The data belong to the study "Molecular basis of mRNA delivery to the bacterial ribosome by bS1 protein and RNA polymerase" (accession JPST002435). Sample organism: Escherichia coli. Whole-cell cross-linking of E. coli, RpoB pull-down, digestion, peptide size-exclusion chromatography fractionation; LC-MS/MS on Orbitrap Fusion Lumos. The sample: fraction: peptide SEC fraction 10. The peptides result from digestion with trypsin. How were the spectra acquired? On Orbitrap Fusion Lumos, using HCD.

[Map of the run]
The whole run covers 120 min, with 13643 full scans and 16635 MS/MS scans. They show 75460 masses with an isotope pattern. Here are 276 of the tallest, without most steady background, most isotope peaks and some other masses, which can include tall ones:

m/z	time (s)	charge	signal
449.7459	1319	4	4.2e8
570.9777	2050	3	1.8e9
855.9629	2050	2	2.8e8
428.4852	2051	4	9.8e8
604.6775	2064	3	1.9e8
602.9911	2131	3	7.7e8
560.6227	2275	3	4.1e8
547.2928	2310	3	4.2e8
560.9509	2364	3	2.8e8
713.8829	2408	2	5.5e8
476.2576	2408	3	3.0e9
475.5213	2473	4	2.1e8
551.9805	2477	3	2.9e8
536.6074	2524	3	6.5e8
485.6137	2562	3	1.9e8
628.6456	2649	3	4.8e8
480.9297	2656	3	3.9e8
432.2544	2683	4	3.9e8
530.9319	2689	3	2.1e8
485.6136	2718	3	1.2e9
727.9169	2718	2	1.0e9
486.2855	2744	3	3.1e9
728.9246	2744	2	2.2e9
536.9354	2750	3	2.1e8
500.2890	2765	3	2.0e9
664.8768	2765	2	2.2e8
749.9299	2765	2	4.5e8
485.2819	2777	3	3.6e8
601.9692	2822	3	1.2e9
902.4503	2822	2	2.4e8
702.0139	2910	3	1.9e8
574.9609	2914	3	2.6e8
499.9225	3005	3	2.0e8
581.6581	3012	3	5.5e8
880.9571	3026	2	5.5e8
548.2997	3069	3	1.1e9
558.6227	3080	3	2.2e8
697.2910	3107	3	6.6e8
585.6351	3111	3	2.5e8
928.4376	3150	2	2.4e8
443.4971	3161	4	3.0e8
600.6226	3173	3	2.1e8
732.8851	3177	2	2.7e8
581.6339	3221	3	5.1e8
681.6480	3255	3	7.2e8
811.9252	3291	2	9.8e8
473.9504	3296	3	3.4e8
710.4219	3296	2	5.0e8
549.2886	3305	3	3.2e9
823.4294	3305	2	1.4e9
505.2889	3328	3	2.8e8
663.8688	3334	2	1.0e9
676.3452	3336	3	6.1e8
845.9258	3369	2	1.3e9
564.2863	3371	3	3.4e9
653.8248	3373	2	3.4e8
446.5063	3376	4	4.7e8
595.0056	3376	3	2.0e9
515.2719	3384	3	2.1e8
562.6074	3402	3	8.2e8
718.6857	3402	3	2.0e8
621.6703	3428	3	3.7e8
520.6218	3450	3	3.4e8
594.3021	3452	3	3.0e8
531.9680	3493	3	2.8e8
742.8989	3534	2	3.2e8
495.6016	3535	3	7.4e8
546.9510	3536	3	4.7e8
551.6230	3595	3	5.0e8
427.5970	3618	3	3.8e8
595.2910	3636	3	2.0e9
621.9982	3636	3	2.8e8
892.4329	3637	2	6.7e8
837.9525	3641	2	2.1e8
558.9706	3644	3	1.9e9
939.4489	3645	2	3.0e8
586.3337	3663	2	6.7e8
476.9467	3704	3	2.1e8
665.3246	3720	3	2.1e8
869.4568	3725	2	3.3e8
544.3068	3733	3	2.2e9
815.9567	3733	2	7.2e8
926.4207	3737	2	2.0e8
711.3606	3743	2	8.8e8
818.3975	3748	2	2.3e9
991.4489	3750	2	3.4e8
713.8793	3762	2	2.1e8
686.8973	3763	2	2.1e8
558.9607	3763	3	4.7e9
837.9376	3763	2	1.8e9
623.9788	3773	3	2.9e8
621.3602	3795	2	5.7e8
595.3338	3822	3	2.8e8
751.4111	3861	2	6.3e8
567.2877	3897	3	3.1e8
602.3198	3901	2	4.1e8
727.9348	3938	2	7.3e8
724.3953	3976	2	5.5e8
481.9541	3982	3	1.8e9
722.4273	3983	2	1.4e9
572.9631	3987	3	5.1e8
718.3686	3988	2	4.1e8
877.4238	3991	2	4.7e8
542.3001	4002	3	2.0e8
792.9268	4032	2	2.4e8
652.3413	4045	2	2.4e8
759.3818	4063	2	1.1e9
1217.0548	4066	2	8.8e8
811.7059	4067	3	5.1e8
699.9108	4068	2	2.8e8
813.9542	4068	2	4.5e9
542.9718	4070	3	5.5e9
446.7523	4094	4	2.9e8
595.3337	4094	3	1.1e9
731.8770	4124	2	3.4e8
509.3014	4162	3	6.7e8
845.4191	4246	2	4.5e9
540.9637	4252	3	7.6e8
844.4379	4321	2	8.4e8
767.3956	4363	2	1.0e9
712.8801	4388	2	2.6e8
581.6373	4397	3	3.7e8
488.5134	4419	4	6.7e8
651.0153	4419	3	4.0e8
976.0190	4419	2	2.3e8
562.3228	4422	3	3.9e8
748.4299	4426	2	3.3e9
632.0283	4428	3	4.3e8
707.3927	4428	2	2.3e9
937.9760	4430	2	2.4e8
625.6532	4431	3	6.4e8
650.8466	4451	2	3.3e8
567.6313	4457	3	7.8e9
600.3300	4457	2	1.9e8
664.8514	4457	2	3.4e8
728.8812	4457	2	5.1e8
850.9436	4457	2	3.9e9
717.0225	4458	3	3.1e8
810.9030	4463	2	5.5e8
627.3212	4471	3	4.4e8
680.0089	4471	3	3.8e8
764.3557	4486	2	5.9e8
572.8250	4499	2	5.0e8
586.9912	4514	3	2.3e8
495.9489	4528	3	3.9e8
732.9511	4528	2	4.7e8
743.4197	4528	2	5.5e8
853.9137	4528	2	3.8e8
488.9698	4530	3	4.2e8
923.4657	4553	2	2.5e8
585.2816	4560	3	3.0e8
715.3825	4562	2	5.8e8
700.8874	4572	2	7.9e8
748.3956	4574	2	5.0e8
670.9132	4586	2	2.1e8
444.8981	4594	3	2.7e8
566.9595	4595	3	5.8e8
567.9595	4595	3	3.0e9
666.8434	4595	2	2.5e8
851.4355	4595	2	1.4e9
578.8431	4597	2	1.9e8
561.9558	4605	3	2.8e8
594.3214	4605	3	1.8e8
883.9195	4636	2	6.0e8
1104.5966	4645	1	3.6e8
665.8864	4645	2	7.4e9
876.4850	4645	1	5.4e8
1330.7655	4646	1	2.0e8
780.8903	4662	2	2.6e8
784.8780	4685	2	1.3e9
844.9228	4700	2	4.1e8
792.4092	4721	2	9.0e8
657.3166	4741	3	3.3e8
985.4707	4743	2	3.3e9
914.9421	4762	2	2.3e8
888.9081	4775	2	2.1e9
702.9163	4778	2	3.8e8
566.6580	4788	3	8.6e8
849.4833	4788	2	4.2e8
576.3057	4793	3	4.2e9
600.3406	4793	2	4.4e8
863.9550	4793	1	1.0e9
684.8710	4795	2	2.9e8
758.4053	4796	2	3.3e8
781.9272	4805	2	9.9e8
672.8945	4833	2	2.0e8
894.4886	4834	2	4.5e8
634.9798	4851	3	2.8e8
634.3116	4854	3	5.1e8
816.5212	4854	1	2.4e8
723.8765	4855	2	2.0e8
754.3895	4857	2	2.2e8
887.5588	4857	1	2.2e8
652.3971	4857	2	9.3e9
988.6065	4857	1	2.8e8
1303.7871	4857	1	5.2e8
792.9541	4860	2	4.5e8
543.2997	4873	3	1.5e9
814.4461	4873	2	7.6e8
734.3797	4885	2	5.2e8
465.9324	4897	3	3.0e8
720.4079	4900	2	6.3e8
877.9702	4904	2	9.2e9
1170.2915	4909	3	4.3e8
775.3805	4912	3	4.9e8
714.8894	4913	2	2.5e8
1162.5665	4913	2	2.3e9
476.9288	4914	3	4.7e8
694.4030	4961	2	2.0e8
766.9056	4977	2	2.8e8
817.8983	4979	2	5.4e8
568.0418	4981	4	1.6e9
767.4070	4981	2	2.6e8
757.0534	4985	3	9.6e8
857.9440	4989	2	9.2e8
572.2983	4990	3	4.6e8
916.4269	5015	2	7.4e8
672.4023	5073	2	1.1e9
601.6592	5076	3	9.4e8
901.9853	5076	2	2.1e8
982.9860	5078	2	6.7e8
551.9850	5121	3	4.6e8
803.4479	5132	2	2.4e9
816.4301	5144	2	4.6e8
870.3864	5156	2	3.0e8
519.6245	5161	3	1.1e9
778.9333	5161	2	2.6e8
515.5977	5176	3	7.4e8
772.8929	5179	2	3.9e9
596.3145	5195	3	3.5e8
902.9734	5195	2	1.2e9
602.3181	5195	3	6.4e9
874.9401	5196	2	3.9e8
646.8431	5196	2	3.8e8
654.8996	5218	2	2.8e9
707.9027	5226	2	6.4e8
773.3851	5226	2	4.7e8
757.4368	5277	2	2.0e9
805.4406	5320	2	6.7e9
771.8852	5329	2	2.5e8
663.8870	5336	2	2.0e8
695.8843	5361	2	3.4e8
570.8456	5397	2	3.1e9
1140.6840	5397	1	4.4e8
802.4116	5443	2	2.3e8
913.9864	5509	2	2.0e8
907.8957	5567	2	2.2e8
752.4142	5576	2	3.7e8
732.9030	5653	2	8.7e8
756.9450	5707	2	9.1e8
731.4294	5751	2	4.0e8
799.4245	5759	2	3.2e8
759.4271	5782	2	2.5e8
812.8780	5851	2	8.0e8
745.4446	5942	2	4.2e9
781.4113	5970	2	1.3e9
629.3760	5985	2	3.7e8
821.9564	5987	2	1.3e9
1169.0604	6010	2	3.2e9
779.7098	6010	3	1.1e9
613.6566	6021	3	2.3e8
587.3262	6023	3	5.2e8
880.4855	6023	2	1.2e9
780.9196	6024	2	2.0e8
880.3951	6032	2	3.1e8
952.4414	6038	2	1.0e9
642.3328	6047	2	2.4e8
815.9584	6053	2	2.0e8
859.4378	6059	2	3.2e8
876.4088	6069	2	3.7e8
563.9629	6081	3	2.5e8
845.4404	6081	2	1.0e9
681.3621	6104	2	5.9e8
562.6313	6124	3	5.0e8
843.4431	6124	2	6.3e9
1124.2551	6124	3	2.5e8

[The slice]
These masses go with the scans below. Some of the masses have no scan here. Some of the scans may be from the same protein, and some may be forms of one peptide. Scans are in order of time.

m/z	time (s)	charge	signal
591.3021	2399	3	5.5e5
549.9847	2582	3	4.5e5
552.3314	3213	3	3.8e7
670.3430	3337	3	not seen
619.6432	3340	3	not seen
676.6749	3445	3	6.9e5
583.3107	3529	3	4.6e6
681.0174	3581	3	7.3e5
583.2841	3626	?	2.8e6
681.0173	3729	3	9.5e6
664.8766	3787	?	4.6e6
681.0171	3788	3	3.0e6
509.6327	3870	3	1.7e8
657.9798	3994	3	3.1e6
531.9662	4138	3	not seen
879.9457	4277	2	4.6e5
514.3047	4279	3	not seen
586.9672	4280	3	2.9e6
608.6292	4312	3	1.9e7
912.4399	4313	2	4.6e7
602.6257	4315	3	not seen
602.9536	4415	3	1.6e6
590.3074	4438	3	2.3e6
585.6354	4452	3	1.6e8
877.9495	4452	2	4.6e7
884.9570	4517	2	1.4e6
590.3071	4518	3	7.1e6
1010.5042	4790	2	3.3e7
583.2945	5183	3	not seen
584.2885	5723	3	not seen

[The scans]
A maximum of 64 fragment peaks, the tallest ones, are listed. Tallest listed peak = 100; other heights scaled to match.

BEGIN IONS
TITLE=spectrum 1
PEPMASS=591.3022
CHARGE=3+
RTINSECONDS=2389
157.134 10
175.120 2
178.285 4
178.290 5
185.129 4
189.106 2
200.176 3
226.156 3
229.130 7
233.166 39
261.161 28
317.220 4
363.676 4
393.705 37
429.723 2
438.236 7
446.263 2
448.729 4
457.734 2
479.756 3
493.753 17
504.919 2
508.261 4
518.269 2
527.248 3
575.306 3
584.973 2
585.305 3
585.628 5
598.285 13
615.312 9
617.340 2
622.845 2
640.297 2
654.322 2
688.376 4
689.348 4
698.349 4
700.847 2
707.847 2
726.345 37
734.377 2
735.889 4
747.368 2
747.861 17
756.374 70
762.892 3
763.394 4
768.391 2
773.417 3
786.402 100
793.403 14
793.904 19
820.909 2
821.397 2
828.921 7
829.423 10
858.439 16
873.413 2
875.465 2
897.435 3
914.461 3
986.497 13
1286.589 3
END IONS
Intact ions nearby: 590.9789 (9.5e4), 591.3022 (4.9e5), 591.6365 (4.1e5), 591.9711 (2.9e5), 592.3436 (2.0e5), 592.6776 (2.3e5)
Top candidate: IFPKGDEAQPNEEGLK
ID confidence: very strong, 99%
Source protein: 6-phospho-beta-glucosidase BglA (bglA, Q46829)
Fragment annotation: y3 at 317.22, y4 at 446.26, y5 at 575.31, y6 at 689.35, y7 at 786.40, y7^2 at 393.71, y8 at 914.46, y8^2 at 457.73, y12 at 1286.59, y13^2 at 707.85, y14^2 at 756.37, b2 at 261.16, b8 at 858.44, b8^2 at 429.72, b9 at 986.50, b9^2 at 493.75, y7-H2O at 768.39, y8-NH3 at 897.44, y8-H2O^2 at 448.73, y14-H2O^2 at 747.37, y15-H2O^2 at 820.91, y15-NH3^2 at 821.40, a2 at 233.17, prec-H2O^3 at 585.31, prec-NH3^3 at 585.63, internal PK at 226.16, internal PKGDE at 527.25, internal PKGDEA at 598.29, internal PNEEGL at 640.30

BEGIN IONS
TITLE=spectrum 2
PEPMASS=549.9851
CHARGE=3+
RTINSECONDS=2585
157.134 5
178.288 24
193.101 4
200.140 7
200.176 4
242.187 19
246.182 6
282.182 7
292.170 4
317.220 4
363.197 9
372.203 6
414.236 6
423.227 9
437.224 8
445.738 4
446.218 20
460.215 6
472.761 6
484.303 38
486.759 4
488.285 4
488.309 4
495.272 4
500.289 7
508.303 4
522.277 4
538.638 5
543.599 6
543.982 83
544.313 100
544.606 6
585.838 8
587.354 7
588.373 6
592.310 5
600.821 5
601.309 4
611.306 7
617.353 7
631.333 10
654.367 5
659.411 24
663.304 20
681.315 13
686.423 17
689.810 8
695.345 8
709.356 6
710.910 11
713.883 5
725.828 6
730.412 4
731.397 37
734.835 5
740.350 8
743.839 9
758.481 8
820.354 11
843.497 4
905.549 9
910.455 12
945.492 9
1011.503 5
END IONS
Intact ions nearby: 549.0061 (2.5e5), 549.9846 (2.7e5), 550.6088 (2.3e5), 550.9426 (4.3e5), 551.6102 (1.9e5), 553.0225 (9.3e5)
Top candidate: QVLHHQFVASALAVK
ID confidence: very strong, 99%
Source protein: 6-phospho-beta-glucosidase BglA (bglA, Q46829)
Fragment annotation: y2 at 246.18, y3 at 317.22, y6 at 588.37, y7 at 659.41, y8 at 758.48, y9 at 905.55, y11^2 at 585.84, y12^2 at 654.37, y13^2 at 710.91, b6^2 at 372.20, b7^2 at 445.74, b8^2 at 495.27, y10-H2O^2 at 508.30, b6-H2O^2 at 363.20, b7-NH3^2 at 437.22, b8-NH3^2 at 486.76, b9-NH3^2 at 522.28, b11-H2O^2 at 600.82, b11-NH3^2 at 601.31, a2 at 200.14, prec-H2O^3 at 543.98, prec-NH3^3 at 544.31

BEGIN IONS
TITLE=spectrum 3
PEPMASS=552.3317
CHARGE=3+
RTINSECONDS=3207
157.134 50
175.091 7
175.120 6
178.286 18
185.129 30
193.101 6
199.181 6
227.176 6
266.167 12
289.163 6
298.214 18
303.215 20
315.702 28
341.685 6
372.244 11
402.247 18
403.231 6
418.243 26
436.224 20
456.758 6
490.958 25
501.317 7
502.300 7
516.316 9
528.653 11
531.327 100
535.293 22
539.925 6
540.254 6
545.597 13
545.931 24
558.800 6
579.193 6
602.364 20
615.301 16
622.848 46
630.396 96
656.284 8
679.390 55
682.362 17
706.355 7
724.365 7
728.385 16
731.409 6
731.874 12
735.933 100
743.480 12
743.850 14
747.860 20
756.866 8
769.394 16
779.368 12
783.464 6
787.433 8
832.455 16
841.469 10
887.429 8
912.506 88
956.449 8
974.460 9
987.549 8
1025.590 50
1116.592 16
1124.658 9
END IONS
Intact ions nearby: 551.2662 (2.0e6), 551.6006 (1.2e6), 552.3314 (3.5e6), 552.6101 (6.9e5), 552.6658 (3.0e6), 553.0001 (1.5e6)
Top candidate: ALLLKEDEIVIDRK
ID confidence: very strong, 99%
Source protein: Phosphoenolpyruvate-protein phosphotransferase (ptsI, P08839)
Fragment annotation: y2 at 303.22, y3 at 418.24, y4 at 531.33, y4^2 at 266.17, y5 at 630.40, y5^2 at 315.70, y6 at 743.48, y6^2 at 372.24, y8 at 987.55, y9 at 1116.59, y9^2 at 558.80, y10^2 at 622.85, y11^2 at 679.39, y12^2 at 735.93, y12^3 at 490.96, y13^3 at 528.65, b2 at 185.13, b3 at 298.21, b7 at 783.46, b8 at 912.51, b8^2 at 456.76, b9 at 1025.59, b10 at 1124.66, a2 at 157.13, internal LL-CO at 199.18, internal LL at 227.18
Likely co-fragmented peptide: IAHDISSYSFVAM(ox)AK (3+), giving y4 at 436.22, y5 at 535.29, y6 at 682.36, b7 at 724.37, y7 at 769.39, b8 at 887.43, b9 at 974.46

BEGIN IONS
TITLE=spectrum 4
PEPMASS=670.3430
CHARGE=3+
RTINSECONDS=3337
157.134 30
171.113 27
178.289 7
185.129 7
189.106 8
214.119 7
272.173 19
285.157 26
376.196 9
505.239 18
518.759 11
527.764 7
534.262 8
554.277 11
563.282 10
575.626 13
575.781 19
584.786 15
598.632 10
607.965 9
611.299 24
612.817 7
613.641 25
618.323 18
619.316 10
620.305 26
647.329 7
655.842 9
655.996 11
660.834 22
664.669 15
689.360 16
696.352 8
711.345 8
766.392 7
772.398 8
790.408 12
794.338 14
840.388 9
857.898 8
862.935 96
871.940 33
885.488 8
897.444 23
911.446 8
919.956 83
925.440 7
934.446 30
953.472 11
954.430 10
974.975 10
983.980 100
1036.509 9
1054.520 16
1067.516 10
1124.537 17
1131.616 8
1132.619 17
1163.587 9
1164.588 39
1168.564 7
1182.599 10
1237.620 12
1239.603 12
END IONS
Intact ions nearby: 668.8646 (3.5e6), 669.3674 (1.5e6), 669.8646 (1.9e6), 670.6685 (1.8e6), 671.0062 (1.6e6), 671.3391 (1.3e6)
Top candidate: AVNPNIRDDELT(-h2o)AIESNR
ID confidence: weak, 40%
Source protein: RNA polymerase-associated protein RapA (rapA, P60241), if the peptide is right
Fragment annotation: y3 at 376.20, y4 at 505.24, y5 at 618.32, y6 at 689.36, y7 at 772.40, y8 at 885.49, y15^2 at 862.94, y15^3 at 575.63, y16^2 at 919.96, y16^3 at 613.64, b2 at 171.11, b3 at 285.16, b10 at 1124.54, b11 at 1237.62, b11^2 at 619.32, b12^2 at 660.83, b13^2 at 696.35, y16-NH3^2 at 911.45, prec-NH3^3 at 664.67, internal PNIRDD at 711.35

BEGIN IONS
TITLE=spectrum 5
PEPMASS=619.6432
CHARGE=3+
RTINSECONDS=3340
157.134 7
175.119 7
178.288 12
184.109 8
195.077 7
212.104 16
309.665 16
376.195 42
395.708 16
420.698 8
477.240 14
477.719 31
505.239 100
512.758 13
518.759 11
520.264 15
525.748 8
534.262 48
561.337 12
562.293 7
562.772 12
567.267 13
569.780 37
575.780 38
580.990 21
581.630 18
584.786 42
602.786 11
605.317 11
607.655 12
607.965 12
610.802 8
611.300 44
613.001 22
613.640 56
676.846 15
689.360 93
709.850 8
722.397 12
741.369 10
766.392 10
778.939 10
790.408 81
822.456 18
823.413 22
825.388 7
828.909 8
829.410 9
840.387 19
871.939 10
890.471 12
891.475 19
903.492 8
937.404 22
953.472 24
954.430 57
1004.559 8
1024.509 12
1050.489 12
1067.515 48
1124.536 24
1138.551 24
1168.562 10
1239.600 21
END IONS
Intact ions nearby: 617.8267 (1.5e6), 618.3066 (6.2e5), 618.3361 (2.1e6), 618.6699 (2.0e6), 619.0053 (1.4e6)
Top candidate: NPNIRDDELTAIESNR
ID confidence: very strong, 99%
Source protein: RNA polymerase-associated protein RapA (rapA, P60241)
Fragment annotation: y1 at 175.12, y3 at 376.20, y4 at 505.24, y5^2 at 309.67, y6 at 689.36, y7 at 790.41, y7^2 at 395.71, y8 at 903.49, y12^2 at 709.85, y13^2 at 766.39, y14^2 at 823.41, y15^2 at 871.94, y15^3 at 581.63, b2 at 212.10, b7 at 825.39, b8 at 954.43, b8^2 at 477.72, b9 at 1067.52, b9^2 at 534.26, b10 at 1168.56, b10^2 at 584.79, b11 at 1239.60, b12^2 at 676.85, b13^2 at 741.37, b2-NH3 at 195.08, b8-NH3 at 937.40, b9-NH3 at 1050.49, b9-NH3^2 at 525.75, b10-H2O^2 at 575.78, b11-H2O^2 at 611.30, a2 at 184.11, prec-H2O^3 at 613.64

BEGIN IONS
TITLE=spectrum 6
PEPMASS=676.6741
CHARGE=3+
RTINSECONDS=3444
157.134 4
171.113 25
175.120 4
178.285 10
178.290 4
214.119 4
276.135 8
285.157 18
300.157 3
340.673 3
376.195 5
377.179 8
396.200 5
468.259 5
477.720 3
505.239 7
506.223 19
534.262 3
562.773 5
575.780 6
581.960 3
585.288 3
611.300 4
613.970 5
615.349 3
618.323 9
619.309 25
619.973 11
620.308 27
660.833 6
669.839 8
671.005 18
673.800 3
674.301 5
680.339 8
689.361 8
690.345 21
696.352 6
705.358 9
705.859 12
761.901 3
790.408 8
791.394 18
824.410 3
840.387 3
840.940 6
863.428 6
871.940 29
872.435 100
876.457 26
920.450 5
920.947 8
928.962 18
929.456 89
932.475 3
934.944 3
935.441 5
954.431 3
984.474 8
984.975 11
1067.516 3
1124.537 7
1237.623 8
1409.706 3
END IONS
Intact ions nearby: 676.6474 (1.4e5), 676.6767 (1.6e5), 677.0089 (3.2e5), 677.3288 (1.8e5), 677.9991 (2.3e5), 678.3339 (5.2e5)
Top candidate: AVNPNIRDDELTAIESN(deam)R
ID confidence: strong, 95%
Source protein: RNA polymerase-associated protein RapA (rapA, P60241)
Fragment annotation: y1 at 175.12, y3 at 377.18, y4 at 506.22, y5 at 619.31, y6 at 690.35, y7 at 791.39, y7^2 at 396.20, y15^2 at 872.44, y15^3 at 581.96, y16^2 at 929.46, y16^3 at 619.97, b2 at 171.11, b3 at 285.16, b10 at 1124.54, b10^2 at 562.77, b11 at 1237.62, b12^2 at 669.84, b13 at 1409.71, b13^2 at 705.36, b14^2 at 761.90, y16-H2O^2 at 920.45, y16-NH3^2 at 920.95, b12-H2O^2 at 660.83, b13-H2O^2 at 696.35, prec-NH3^3 at 671.01, internal VN at 214.12, b13^2 M+1 at 705.86

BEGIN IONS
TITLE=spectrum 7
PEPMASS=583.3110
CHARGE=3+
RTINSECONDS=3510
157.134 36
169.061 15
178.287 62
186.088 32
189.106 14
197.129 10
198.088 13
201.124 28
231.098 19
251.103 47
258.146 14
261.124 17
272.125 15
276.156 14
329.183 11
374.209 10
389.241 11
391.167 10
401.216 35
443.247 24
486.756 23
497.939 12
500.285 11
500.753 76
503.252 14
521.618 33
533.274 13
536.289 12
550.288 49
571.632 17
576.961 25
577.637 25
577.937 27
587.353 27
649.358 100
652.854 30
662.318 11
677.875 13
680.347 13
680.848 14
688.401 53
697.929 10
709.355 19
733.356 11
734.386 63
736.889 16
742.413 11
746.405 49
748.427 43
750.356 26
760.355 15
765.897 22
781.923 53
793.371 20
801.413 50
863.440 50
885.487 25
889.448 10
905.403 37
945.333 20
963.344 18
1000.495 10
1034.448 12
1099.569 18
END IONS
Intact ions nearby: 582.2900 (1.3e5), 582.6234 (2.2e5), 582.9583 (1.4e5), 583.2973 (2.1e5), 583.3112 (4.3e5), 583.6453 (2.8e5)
Top candidate: GQAHDIQIHVPYLEK
ID confidence: very strong, 99%
Source protein: RNA polymerase-associated protein RapA (rapA, P60241)
Fragment annotation: y2 at 276.16, y3 at 389.24, y5 at 649.36, y6 at 748.43, y7 at 885.49, y7^2 at 443.25, y11^2 at 677.88, y12^2 at 746.41, y12^3 at 497.94, y13^2 at 781.92, y13^3 at 521.62, b2 at 186.09, b7 at 750.36, b8 at 863.44, b9 at 1000.50, b9^2 at 500.75, b10 at 1099.57, b10^2 at 550.29, b12^2 at 680.35, b13^2 at 736.89, b14^2 at 801.41, y2-H2O at 258.15, b2-NH3 at 169.06, prec-NH3^3 at 577.64, internal VP at 197.13, internal PY at 261.12, internal PYL at 374.21, internal PYLE at 503.25, b12^2 M+1 at 680.85

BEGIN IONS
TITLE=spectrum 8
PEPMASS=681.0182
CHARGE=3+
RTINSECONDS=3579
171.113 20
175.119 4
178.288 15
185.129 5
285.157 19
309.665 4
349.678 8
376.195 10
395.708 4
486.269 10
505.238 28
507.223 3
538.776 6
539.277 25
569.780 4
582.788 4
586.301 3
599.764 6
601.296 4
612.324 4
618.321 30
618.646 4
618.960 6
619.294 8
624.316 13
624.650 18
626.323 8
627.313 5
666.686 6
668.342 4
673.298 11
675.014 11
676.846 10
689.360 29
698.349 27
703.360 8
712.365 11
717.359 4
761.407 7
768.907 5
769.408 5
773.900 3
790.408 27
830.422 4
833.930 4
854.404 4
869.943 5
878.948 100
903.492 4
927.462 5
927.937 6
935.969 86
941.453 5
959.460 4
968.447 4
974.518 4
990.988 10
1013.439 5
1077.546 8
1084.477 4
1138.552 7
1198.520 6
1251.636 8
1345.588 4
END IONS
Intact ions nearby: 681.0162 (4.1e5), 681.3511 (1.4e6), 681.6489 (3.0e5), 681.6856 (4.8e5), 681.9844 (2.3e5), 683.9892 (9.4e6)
Top candidate: no peptide assigned

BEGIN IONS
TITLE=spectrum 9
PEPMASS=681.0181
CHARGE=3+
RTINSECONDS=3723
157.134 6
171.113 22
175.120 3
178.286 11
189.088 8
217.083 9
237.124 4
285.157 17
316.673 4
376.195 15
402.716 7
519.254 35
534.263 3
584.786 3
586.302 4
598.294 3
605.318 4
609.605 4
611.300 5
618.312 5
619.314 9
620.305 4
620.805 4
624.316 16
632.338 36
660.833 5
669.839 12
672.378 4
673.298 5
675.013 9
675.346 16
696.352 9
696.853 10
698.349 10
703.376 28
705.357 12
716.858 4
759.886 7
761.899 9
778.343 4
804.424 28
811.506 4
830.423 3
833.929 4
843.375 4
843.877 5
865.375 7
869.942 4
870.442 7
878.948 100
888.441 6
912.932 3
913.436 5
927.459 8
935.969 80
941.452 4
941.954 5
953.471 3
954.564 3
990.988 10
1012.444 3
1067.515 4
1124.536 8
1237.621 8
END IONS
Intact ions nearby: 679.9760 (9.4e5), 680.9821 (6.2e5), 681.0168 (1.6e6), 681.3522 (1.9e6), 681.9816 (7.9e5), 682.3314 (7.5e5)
Relative to scan 6, this peptide measures about 13.03 Da heavier. Shared peaks include scan 6's b2, b3, b10, b11, b12^2, b13^2, b14^2 and y1. Shifted by that mass, divided by the ion's charge: that scan's y4 to 519.25, y5 to 632.34, y6 to 703.38, y7 to 804.42, y7^2 to 402.72.
Top candidate: AVNPNIRDDELTAIE(me)SNR
ID confidence: strong, 90%
Source protein: RNA polymerase-associated protein RapA (rapA, P60241)
Fragment annotation: y1 at 175.12, y3 at 376.20, y4 at 519.25, y5 at 632.34, y5^2 at 316.67, y6 at 703.38, y7 at 804.42, y7^2 at 402.72, y12^2 at 716.86, y14^2 at 830.42, y15^2 at 878.95, y15^3 at 586.30, y16^2 at 935.97, y16^3 at 624.32, b2 at 171.11, b3 at 285.16, b10 at 1124.54, b11 at 1237.62, b11^2 at 619.31, b12^2 at 669.84, b13^2 at 705.36, b14^2 at 761.90, y15-H2O^2 at 869.94, y15-NH3^2 at 870.44, y16-NH3^2 at 927.46, b12-H2O^2 at 660.83, b13-H2O^2 at 696.35, prec-H2O^3 at 675.01, prec-NH3^3 at 675.35, b13-H2O^2 M+1 at 696.85

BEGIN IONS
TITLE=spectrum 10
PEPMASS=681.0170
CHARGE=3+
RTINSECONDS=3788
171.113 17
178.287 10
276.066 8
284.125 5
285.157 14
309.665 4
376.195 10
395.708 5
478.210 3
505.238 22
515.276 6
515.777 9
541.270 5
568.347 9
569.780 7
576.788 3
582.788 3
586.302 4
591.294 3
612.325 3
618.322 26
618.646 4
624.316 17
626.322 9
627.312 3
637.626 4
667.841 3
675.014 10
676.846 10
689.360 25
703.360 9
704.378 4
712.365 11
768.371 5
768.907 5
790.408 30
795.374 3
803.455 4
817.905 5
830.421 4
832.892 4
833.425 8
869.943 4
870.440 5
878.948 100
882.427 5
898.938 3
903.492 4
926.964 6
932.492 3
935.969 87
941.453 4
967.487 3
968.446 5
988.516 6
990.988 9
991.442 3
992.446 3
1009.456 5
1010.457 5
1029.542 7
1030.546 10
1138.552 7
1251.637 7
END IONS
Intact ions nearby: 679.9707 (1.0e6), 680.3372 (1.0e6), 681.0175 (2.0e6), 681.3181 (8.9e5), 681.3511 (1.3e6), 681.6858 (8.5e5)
Top candidate: AVNPNIRDDE(me)LTAIESNR
ID confidence: very weak, 35%
Close rivals: AVNPNIR(me)DDELTAIESNR (very weak, 20%); AVNPNIRD(me)DELTAIESNR (very weak, 15%); AVNPNIRDD(me)ELTAIESNR (very weak, 15%)
Same sequence; the site is what is uncertain.
Source protein: RNA polymerase-associated protein RapA (rapA, P60241)
Fragment annotation (best match): y3 at 376.20, y4 at 505.24, y5 at 618.32, y5^2 at 309.67, y6 at 689.36, y7 at 790.41, y7^2 at 395.71, y8 at 903.49, y14^2 at 830.42, y15^2 at 878.95, y15^3 at 586.30, y16^2 at 935.97, y16^3 at 624.32, b2 at 171.11, b3 at 285.16, b10 at 1138.55, b10^2 at 569.78, b11 at 1251.64, b11^2 at 626.32, b12^2 at 676.85, b13^2 at 712.37, b14^2 at 768.91, b15^2 at 833.43, y15-H2O^2 at 869.94, y15-NH3^2 at 870.44, y16-H2O^2 at 926.96, b12-H2O^2 at 667.84, b13-H2O^2 at 703.36, prec-H2O^3 at 675.01

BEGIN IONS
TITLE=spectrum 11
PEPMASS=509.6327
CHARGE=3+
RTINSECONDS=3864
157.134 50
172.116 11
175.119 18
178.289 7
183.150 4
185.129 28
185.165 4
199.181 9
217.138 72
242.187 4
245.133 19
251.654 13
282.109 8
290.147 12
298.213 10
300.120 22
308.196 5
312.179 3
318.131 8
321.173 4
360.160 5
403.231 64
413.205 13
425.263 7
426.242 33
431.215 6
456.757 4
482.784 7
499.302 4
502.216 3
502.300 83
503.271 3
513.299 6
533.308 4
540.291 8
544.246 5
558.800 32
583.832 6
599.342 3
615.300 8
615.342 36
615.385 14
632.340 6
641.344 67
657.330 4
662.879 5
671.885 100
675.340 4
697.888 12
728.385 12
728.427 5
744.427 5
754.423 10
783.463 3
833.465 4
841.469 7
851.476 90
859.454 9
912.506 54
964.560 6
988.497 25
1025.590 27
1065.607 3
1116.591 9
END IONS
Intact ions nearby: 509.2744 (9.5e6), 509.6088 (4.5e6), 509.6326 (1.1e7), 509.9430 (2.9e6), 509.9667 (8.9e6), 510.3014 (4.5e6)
Compared with scan 3, this peptide measures about 128.10 Da lighter. The peaks in common include that scan's b2, b3, b7, b8, b8^2 and b9. Moved by the same mass, divided by the ion's charge: that scan's y2 to 175.12 (y1 here), y3 to 290.15 (y2 here), y4 to 403.23 (y3 here), y5 to 502.30 (y4 here), y5^2 to 251.65 (y4^2 here).
Top candidate: ALLLKEDEIVIDR
ID confidence: very strong, 99%
Source protein: Phosphoenolpyruvate-protein phosphotransferase (ptsI, P08839)
Fragment annotation: y1 at 175.12, y2 at 290.15, y3 at 403.23, y4 at 502.30, y4^2 at 251.65, y5 at 615.39, y5^2 at 308.20, y6 at 744.43, y7 at 859.45, y8 at 988.50, y9 at 1116.59, y9^2 at 558.80, y10^2 at 615.34, y11^2 at 671.89, y12^2 at 728.43, b2 at 185.13, b3 at 298.21, b7 at 783.46, b8 at 912.51, b8^2 at 456.76, b9 at 1025.59, b9^2 at 513.30, y11-H2O^2 at 662.88, a2 at 157.13, internal LK at 242.19, internal KEDE at 502.22
Likely co-fragmented peptide: MIDTTLPLTDIHR (3+), giving b2 at 245.13, y2 at 312.18, b3 at 360.16, y3 at 425.26, y4 at 540.29, b6 at 675.34, y6 at 754.42, y7 at 851.48, y8 at 964.56, y9 at 1065.61

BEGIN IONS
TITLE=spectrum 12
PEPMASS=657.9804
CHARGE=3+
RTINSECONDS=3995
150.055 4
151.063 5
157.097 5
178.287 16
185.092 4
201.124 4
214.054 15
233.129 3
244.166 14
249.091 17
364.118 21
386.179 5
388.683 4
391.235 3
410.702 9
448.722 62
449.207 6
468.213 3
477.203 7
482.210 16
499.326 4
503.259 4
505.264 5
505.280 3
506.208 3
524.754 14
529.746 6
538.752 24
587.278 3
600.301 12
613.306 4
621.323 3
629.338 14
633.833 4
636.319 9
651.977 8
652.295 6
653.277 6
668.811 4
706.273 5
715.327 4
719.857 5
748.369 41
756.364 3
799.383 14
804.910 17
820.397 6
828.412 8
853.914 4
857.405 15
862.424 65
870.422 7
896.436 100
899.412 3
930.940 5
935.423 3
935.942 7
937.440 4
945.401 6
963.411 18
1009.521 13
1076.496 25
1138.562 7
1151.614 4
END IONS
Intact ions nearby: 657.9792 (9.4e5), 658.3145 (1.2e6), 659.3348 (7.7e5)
Top candidate: TM(ox)DIGGDKELPYMNFPK
ID confidence: very strong, 99%
Source protein: Phosphoenolpyruvate-protein phosphotransferase (ptsI, P08839)
Fragment annotation: y2 at 244.17, y3 at 391.24, y4 at 505.28, y5 at 636.32, y6 at 799.38, y7 at 896.44, y7^2 at 448.72, y8 at 1009.52, y8^2 at 505.26, y9 at 1138.56, y10^2 at 633.83, y12^2 at 719.86, y13^2 at 748.37, y14^2 at 804.91, y15^2 at 862.42, y16^2 at 935.94, b2 at 249.09, b3 at 364.12, b4 at 477.20, b7 at 706.27, b9 at 963.41, b9^2 at 482.21, b10 at 1076.50, b10^2 at 538.75, b11^2 at 587.28, b12^2 at 668.81, y15-NH3^2 at 853.91, b2-CH4SO at 185.09, b9-CH4SO at 899.41, b9-H2O at 945.40, b10-H2O^2 at 529.75, a4 at 449.21, prec-H2O^3 at 651.98, internal PYMN at 506.21, internal PYMNF at 653.28

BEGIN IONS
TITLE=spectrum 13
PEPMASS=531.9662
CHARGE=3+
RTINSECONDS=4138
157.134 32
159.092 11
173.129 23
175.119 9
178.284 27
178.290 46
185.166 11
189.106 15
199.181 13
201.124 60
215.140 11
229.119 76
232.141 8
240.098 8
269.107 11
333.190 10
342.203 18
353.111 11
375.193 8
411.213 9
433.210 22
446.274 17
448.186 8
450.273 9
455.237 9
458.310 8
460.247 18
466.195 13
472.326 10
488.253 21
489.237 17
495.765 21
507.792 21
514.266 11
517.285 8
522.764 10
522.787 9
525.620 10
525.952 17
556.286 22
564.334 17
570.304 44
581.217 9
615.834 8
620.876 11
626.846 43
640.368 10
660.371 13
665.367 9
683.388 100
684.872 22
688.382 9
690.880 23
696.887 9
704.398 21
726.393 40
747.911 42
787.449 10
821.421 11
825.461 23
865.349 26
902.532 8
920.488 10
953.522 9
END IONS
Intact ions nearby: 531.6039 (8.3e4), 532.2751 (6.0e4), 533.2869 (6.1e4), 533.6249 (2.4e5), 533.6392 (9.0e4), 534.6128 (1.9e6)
Top candidate: VEILWQVGLTGNHK
ID confidence: very strong, 99%
Source protein: Endonuclease 8 (nei, P50465)
Fragment annotation: y4 at 455.24, y5 at 556.29, y7 at 726.39, y8 at 825.46, y9 at 953.52, y10^2 at 570.30, y11^2 at 626.85, y12^2 at 683.39, y13^2 at 747.91, b2 at 229.12, b3 at 342.20, a2 at 201.12, internal LT at 215.14, immonium W at 159.09

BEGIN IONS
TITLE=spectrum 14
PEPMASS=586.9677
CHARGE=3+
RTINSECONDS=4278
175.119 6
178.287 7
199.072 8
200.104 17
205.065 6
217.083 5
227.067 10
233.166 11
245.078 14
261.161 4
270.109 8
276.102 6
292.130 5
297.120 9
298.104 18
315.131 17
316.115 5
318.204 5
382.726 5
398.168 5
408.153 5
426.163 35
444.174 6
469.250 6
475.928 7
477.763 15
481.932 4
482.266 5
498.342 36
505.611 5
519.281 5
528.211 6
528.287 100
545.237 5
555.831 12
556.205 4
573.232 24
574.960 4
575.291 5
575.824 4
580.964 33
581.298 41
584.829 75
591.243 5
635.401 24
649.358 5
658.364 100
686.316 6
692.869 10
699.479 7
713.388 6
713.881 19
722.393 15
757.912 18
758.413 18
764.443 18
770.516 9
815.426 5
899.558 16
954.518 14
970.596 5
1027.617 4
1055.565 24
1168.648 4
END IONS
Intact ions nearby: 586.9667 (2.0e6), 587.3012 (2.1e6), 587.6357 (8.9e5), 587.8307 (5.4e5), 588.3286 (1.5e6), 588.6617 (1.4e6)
Top candidate: EDAQFITW(kyn)EHPLIR
ID confidence: strong, 90%
Source protein: RNA polymerase-associated protein RapA (rapA, P60241)
Fragment annotation: y1 at 175.12, y4 at 498.34, y5 at 635.40, y5^2 at 318.20, y6 at 764.44, y6^2 at 382.73, y7 at 954.52, y7^2 at 477.76, y8 at 1055.57, y8^2 at 528.29, y9 at 1168.65, y9^2 at 584.83, y10^2 at 658.36, y11^2 at 722.39, y11^3 at 481.93, y12^2 at 757.91, y12^3 at 505.61, y13^2 at 815.43, b2 at 245.08, b3 at 316.12, b4 at 444.17, b5 at 591.24, y7-NH3^2 at 469.25, y8-H2O^2 at 519.28, y9-H2O^2 at 575.82, y10-H2O^2 at 649.36, y11-H2O^2 at 713.39, y11-NH3^2 at 713.88, b2-H2O at 227.07, b3-H2O at 298.10, b4-H2O at 426.16, b5-H2O at 573.23, b6-H2O at 686.32, a2 at 217.08, prec-H2O^3 at 580.96, prec-NH3^3 at 581.30, internal AQ at 200.10, internal FI-CO at 233.17, internal FI at 261.16, internal TW(kyn) at 292.13, internal DAQ at 315.13, y11^3 M+1 at 482.27, y12^2 M+1 at 758.41

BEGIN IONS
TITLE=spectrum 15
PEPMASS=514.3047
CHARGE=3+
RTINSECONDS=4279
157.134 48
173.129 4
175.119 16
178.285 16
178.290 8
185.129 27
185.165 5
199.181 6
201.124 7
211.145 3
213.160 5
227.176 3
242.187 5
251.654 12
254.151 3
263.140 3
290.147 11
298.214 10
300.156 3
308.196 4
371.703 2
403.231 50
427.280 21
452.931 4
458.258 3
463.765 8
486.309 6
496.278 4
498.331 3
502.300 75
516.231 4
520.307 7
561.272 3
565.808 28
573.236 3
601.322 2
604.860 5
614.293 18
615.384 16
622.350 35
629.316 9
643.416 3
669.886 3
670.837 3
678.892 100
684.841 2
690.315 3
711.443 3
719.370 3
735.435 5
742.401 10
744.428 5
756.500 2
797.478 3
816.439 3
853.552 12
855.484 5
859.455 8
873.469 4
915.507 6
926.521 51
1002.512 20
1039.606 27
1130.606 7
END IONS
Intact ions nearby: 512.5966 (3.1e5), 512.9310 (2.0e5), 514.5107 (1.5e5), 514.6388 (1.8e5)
Against scan 11, the neutral mass is about 14.02 Da heavier. The peaks in common include scan 11's y2, y3, y4, y4^2, y5, y5^2, y6 and y7. Shifted by that mass, divided by the ion's charge: that scan's b7 to 797.48, b8 to 926.52, b8^2 to 463.77, b9 to 1039.61, b9^2 to 520.31.
Top candidate: ALLLKE(me)DEIVIDR
ID confidence: moderate, 65%
Close rivals: ALLLKED(me)EIVIDR (very weak, 25%)
Same sequence; the site is what is uncertain.
Source protein: Phosphoenolpyruvate-protein phosphotransferase (ptsI, P08839)
Fragment annotation (best match): y1 at 175.12, y2 at 290.15, y3 at 403.23, y4 at 502.30, y4^2 at 251.65, y5 at 615.38, y5^2 at 308.20, y6 at 744.43, y7 at 859.46, y8 at 1002.51, y9 at 1130.61, y9^2 at 565.81, y10^2 at 622.35, y11^2 at 678.89, y11^3 at 452.93, y12^2 at 735.44, b2 at 185.13, b3 at 298.21, b7 at 797.48, b8 at 926.52, b8^2 at 463.77, b9 at 1039.61, b9^2 at 520.31, y11-H2O^2 at 669.89, a2 at 157.13, internal IV-CO at 185.17, internal LL-CO at 199.18, internal IV at 213.16, internal LL at 227.18, internal LK at 242.19, internal LLKE(me) at 498.33, internal KE(me)DE at 516.23

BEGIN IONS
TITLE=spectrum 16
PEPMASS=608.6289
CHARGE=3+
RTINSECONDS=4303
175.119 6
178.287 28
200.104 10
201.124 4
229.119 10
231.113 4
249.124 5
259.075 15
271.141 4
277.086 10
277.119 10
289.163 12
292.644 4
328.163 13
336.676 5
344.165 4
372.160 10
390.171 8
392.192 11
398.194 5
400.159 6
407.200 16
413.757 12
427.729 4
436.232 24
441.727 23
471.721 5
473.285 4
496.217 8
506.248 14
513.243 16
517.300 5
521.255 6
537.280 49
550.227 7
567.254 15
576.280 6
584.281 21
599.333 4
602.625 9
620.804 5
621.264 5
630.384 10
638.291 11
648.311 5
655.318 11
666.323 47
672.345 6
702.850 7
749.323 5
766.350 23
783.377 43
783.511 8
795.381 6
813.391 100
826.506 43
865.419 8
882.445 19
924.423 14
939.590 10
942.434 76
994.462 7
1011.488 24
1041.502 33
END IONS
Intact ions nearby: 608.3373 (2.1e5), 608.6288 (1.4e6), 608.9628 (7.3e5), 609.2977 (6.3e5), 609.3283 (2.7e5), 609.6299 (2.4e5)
Top candidate: NGNNLAAQVEFETFNR
ID confidence: very strong, 99%
Source protein: RNA polymerase-associated protein RapA (rapA, P60241)
Fragment annotation: y1 at 175.12, y2 at 289.16, y3 at 436.23, y4 at 537.28, y5 at 666.32, y6 at 813.39, y6^2 at 407.20, y7 at 942.43, y7^2 at 471.72, y8 at 1041.50, y8^2 at 521.26, y10^2 at 620.80, b4 at 400.16, b5 at 513.24, b6 at 584.28, b7 at 655.32, b8 at 783.38, b9 at 882.45, b10 at 1011.49, y5-H2O at 648.31, y6-H2O at 795.38, y6-H2O^2 at 398.19, y7-H2O at 924.42, y9-H2O^2 at 576.28, b5-NH3 at 496.22, b6-NH3 at 567.25, b7-NH3 at 638.29, b8-NH3 at 766.35, b9-NH3 at 865.42, b10-NH3 at 994.46, prec-H2O^3 at 602.63, internal AQ at 200.10, internal VE-CO at 201.12, internal VE at 229.12, internal TF-H2O at 231.11, internal TF at 249.12, internal AAQ at 271.14, internal EF at 277.12

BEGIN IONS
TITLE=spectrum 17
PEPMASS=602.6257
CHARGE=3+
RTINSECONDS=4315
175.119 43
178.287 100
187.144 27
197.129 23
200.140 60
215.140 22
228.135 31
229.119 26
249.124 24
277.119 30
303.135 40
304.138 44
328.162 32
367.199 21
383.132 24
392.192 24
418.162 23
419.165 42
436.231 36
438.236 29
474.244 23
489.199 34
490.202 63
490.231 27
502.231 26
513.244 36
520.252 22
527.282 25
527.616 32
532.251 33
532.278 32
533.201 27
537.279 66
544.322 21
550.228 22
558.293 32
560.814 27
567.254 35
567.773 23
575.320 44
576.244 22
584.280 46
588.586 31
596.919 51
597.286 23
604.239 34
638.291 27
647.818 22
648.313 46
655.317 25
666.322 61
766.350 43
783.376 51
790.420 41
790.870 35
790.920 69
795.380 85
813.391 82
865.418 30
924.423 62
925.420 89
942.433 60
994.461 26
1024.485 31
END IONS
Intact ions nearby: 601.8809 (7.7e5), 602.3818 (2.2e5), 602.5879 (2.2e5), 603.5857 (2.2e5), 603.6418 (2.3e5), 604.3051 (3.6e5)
Top candidate: unassigned

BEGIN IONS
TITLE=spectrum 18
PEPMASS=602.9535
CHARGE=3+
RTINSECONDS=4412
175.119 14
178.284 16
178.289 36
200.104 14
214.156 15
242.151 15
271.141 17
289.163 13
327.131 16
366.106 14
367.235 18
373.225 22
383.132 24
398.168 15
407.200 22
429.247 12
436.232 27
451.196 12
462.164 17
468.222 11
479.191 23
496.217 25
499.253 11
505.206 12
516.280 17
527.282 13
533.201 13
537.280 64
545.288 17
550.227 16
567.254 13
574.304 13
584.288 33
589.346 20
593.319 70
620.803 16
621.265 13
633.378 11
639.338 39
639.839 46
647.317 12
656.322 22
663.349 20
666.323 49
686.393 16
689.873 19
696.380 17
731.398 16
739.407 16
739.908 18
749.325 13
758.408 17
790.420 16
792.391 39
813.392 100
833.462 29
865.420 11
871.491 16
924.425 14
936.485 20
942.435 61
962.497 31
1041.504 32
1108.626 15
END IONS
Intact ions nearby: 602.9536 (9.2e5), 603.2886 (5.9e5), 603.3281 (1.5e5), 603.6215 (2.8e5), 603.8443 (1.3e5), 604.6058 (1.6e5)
Top candidate: N(-nh3)GNNLAAQVEFETFNR
ID confidence: very weak, 25%
Close rivals: NGN(-nh3)NLAAQVEFETFNR (very weak, 25%); NGNN(-nh3)LAAQVEFETFNR (very weak, 25%)
Same sequence; the site is what is uncertain.
Source protein: RNA polymerase-associated protein RapA (rapA, P60241), if the peptide is right
Fragment annotation (best match): y1 at 175.12, y2 at 289.16, y3 at 436.23, y4 at 537.28, y5 at 666.32, y6 at 813.39, y6^2 at 407.20, y7 at 942.44, y8 at 1041.50, y10^2 at 620.80, y11^2 at 656.32, b4 at 383.13, b5 at 496.22, b6 at 567.25, b9 at 865.42, y7-H2O at 924.43, y11-H2O^2 at 647.32, b4-NH3 at 366.11, b5-NH3 at 479.19, b6-NH3 at 550.23, b7-NH3 at 621.27, b8-NH3 at 749.33, a5 at 468.22, internal AQ at 200.10, internal AAQ at 271.14

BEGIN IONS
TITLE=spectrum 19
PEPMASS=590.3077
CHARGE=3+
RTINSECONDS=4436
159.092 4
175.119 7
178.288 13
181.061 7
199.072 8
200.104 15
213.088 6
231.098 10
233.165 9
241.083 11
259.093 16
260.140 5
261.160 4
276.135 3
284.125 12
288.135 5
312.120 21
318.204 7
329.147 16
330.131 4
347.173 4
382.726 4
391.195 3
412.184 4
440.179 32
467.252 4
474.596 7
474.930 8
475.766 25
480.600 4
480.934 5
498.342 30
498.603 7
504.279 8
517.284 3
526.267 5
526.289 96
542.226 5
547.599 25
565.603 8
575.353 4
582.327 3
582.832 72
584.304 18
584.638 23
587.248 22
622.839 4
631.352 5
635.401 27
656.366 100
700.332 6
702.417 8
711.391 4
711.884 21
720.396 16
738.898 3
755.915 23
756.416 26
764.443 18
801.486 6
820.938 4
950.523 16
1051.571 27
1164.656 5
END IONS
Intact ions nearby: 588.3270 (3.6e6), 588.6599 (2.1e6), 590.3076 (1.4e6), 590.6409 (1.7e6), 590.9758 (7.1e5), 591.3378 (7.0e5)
Top candidate: no reliable match

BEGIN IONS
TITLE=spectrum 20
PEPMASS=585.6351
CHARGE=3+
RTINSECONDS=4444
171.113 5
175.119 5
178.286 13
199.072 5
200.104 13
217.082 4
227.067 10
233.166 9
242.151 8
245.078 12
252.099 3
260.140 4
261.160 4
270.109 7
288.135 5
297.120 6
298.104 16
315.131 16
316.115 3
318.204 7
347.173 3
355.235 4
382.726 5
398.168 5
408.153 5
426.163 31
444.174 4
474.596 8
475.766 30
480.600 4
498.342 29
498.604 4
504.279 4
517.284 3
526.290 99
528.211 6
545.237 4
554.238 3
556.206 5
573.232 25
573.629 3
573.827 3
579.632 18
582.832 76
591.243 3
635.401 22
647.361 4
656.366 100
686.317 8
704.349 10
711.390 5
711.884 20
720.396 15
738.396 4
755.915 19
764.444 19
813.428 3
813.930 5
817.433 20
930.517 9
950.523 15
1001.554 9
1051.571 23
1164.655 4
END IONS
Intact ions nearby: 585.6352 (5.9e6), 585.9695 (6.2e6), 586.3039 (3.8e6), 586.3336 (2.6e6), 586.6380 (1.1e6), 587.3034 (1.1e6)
Relative to scan 14, the neutral mass is about 4.00 Da lighter. Recurring here: scan 14's b4, b5, y1, y4, y5, y5^2, y6 and y6^2. Moved by the same mass, divided by the ion's charge: that scan's y7 to 950.52, y7^2 to 475.77, y8 to 1051.57, y8^2 to 526.29, y9 to 1164.66.
Top candidate: EDAQFITWEHPLIR
ID confidence: very strong, 99%
Source protein: RNA polymerase-associated protein RapA (rapA, P60241)
Fragment annotation: y1 at 175.12, y4 at 498.34, y5 at 635.40, y5^2 at 318.20, y6 at 764.44, y6^2 at 382.73, y7 at 950.52, y7^2 at 475.77, y8 at 1051.57, y8^2 at 526.29, y9 at 1164.66, y9^2 at 582.83, y10^2 at 656.37, y11^2 at 720.40, y11^3 at 480.60, y12^2 at 755.92, y12^3 at 504.28, y13^2 at 813.43, b2 at 245.08, b3 at 316.12, b4 at 444.17, b5 at 591.24, y8-H2O^2 at 517.28, y9-H2O^2 at 573.83, y10-H2O^2 at 647.36, y11-H2O^2 at 711.39, y11-NH3^2 at 711.88, b2-H2O at 227.07, b3-H2O at 298.10, b4-H2O at 426.16, b5-H2O at 573.23, b6-H2O at 686.32, a2 at 217.08, prec-H2O^3 at 579.63, internal AQ at 200.10, internal FI-CO at 233.17, internal TW-CO at 260.14, internal FI at 261.16, internal TW at 288.14, internal DAQ at 315.13, internal AQF at 347.17, internal TWEH at 554.24, y13^2 M+1 at 813.93

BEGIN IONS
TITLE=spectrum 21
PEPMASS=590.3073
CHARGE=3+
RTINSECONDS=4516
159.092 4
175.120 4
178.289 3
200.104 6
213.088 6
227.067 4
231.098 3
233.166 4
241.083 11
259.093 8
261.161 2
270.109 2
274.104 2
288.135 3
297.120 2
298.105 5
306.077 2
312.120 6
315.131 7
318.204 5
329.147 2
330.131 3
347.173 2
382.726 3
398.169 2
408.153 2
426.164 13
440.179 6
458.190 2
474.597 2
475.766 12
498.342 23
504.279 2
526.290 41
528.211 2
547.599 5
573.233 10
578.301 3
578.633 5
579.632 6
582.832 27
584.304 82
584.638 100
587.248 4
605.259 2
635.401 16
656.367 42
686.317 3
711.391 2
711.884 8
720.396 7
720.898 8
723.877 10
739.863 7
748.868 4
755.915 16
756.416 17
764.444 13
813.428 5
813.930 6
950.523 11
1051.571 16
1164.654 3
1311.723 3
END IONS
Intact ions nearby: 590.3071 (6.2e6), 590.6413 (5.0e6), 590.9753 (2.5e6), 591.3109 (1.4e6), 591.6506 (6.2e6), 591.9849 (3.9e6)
Compared with scan 20, this peptide measures about 14.02 Da heavier. Shared peaks include scan 20's y8^2, y9, y9^2, y10^2, y11^2, y12^2, y12^3 and y13^2. Shifted by that mass: that scan's b2 to 259.09, b3 to 330.13, b4 to 458.19, b5 to 605.26.
Top candidate: E(me)DAQFITWEHPLIR
ID confidence: strong, 85%
Source protein: RNA polymerase-associated protein RapA (rapA, P60241)
Fragment annotation: y1 at 175.12, y4 at 498.34, y5 at 635.40, y5^2 at 318.20, y6 at 764.44, y6^2 at 382.73, y7 at 950.52, y7^2 at 475.77, y8 at 1051.57, y8^2 at 526.29, y9 at 1164.65, y9^2 at 582.83, y10 at 1311.72, y10^2 at 656.37, y11^2 at 720.40, y12^2 at 755.92, y12^3 at 504.28, y13^2 at 813.43, b2 at 259.09, b3 at 330.13, b4 at 458.19, b5 at 605.26, y11-H2O^2 at 711.39, y11-NH3^2 at 711.88, b2-H2O at 241.08, b3-H2O at 312.12, b4-H2O at 440.18, b5-H2O at 587.25, a2 at 231.10, prec-H2O^3 at 584.30, internal AQ at 200.10, internal FI-CO at 233.17, internal FI at 261.16, internal TW at 288.14, internal DAQ at 315.13, internal AQF at 347.17, immonium W at 159.09, prec-H2O^3 M+1 at 584.64, y11^2 M+1 at 720.90, y12^2 M+1 at 756.42, y13^2 M+1 at 813.93

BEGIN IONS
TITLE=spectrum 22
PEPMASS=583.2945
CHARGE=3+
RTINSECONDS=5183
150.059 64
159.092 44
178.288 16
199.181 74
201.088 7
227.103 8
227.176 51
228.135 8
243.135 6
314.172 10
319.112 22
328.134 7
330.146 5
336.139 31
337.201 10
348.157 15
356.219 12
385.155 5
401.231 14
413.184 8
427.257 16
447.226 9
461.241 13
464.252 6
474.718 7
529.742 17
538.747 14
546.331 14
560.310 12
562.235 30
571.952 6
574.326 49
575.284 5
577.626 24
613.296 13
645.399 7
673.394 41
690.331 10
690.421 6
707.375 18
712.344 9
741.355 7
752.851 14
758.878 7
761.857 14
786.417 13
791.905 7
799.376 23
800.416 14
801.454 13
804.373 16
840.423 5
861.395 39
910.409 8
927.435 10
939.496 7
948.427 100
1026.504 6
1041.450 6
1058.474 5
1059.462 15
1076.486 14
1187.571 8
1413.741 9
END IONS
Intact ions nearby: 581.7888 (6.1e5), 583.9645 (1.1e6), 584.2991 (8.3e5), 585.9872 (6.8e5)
Top candidate: no peptide assigned

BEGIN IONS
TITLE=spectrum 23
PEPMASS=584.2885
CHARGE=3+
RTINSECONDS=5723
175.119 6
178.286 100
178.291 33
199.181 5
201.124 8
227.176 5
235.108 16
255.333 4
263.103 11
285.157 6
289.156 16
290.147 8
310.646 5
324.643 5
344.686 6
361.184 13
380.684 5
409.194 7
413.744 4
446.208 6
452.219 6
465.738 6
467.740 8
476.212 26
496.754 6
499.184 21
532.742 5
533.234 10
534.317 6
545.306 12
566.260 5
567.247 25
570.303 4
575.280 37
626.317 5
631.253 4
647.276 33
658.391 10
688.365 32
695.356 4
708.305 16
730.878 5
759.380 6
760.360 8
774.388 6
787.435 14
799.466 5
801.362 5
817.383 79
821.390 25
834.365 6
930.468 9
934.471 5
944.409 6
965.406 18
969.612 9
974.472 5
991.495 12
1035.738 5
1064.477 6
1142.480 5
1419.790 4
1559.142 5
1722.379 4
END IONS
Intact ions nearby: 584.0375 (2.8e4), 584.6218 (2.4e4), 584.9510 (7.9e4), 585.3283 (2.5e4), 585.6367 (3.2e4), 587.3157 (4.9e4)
Top candidate: AM(ox)NLFDIIGINQDDR
ID confidence: very strong, 99%
Source protein: RNA polymerase-associated protein RapA (rapA, P60241)
Fragment annotation: y1 at 175.12, y2 at 290.15, y4 at 533.23, y5 at 647.28, y6 at 760.36, y6^2 at 380.68, y7 at 817.38, y7^2 at 409.19, y8 at 930.47, y8^2 at 465.74, b4 at 446.21, b6 at 708.31, b7 at 821.39, b8 at 934.47, b9 at 991.50, b9-NH3 at 974.47, internal GIN at 285.16

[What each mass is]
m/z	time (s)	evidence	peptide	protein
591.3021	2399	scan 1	IFPKGDEAQPNEEGLK	bglA
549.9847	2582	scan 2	QVLHHQFVASALAVK	bglA
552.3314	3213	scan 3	ALLLKEDEIVIDRK	ptsI
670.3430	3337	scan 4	AVNPNIRDDELT(-h2o)AIESNR (only a guess)	rapA, if the peptide is right
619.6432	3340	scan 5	NPNIRDDELTAIESNR	rapA
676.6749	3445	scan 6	AVNPNIRDDELTAIESN(deam)R	rapA
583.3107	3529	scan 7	GQAHDIQIHVPYLEK	rapA
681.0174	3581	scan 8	no label	-
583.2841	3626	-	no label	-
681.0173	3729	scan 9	AVNPNIRDDELTAIE(me)SNR	rapA
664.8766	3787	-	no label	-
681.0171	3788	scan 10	AVNPNIRDDE(me)LTAIESNR (site uncertain)	rapA
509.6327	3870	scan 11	ALLLKEDEIVIDR	ptsI
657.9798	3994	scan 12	TM(ox)DIGGDKELPYMNFPK	ptsI
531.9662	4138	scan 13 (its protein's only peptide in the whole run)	VEILWQVGLTGNHK	nei (rests on one peptide)
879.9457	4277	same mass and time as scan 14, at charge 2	EDAQFITW(kyn)EHPLIR	rapA
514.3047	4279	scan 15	ALLLKE(me)DEIVIDR (site uncertain)	ptsI
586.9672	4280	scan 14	EDAQFITW(kyn)EHPLIR	rapA
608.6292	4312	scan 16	NGNNLAAQVEFETFNR	rapA
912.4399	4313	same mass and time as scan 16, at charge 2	NGNNLAAQVEFETFNR	rapA
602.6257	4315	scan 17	no label	-
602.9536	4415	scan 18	N(-nh3)GNNLAAQVEFETFNR (only a guess)	rapA, if the peptide is right
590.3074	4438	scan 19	no label	-
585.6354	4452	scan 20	EDAQFITWEHPLIR	rapA
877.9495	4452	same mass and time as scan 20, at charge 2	EDAQFITWEHPLIR	rapA
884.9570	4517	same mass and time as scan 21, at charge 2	E(me)DAQFITWEHPLIR	rapA
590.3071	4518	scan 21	E(me)DAQFITWEHPLIR	rapA
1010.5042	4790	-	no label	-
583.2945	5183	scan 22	no label	-
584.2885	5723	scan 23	AM(ox)NLFDIIGINQDDR	rapA

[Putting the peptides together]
- Scans 1 and 2: 2 peptides of 6-phospho-beta-glucosidase BglA (bglA, Q46829). These scans cover residues 97-112 and 213-227 of its 479 residues.
- Scans 3, 11, 12 and 15: 3 peptides of Phosphoenolpyruvate-protein phosphotransferase (ptsI, P08839). These scans cover residues 16-29 and 333-349 of its 575 residues.
- Scans 5, 6, 7, 9, 10, 14, 16, 20, 21 and 23: 6 peptides of RNA polymerase-associated protein RapA (rapA, P60241). These scans cover residues 601-615, 719-733, 772-785, 848-863 and 926-943 of its 968 residues. Scans 4 and 18 may belong here too.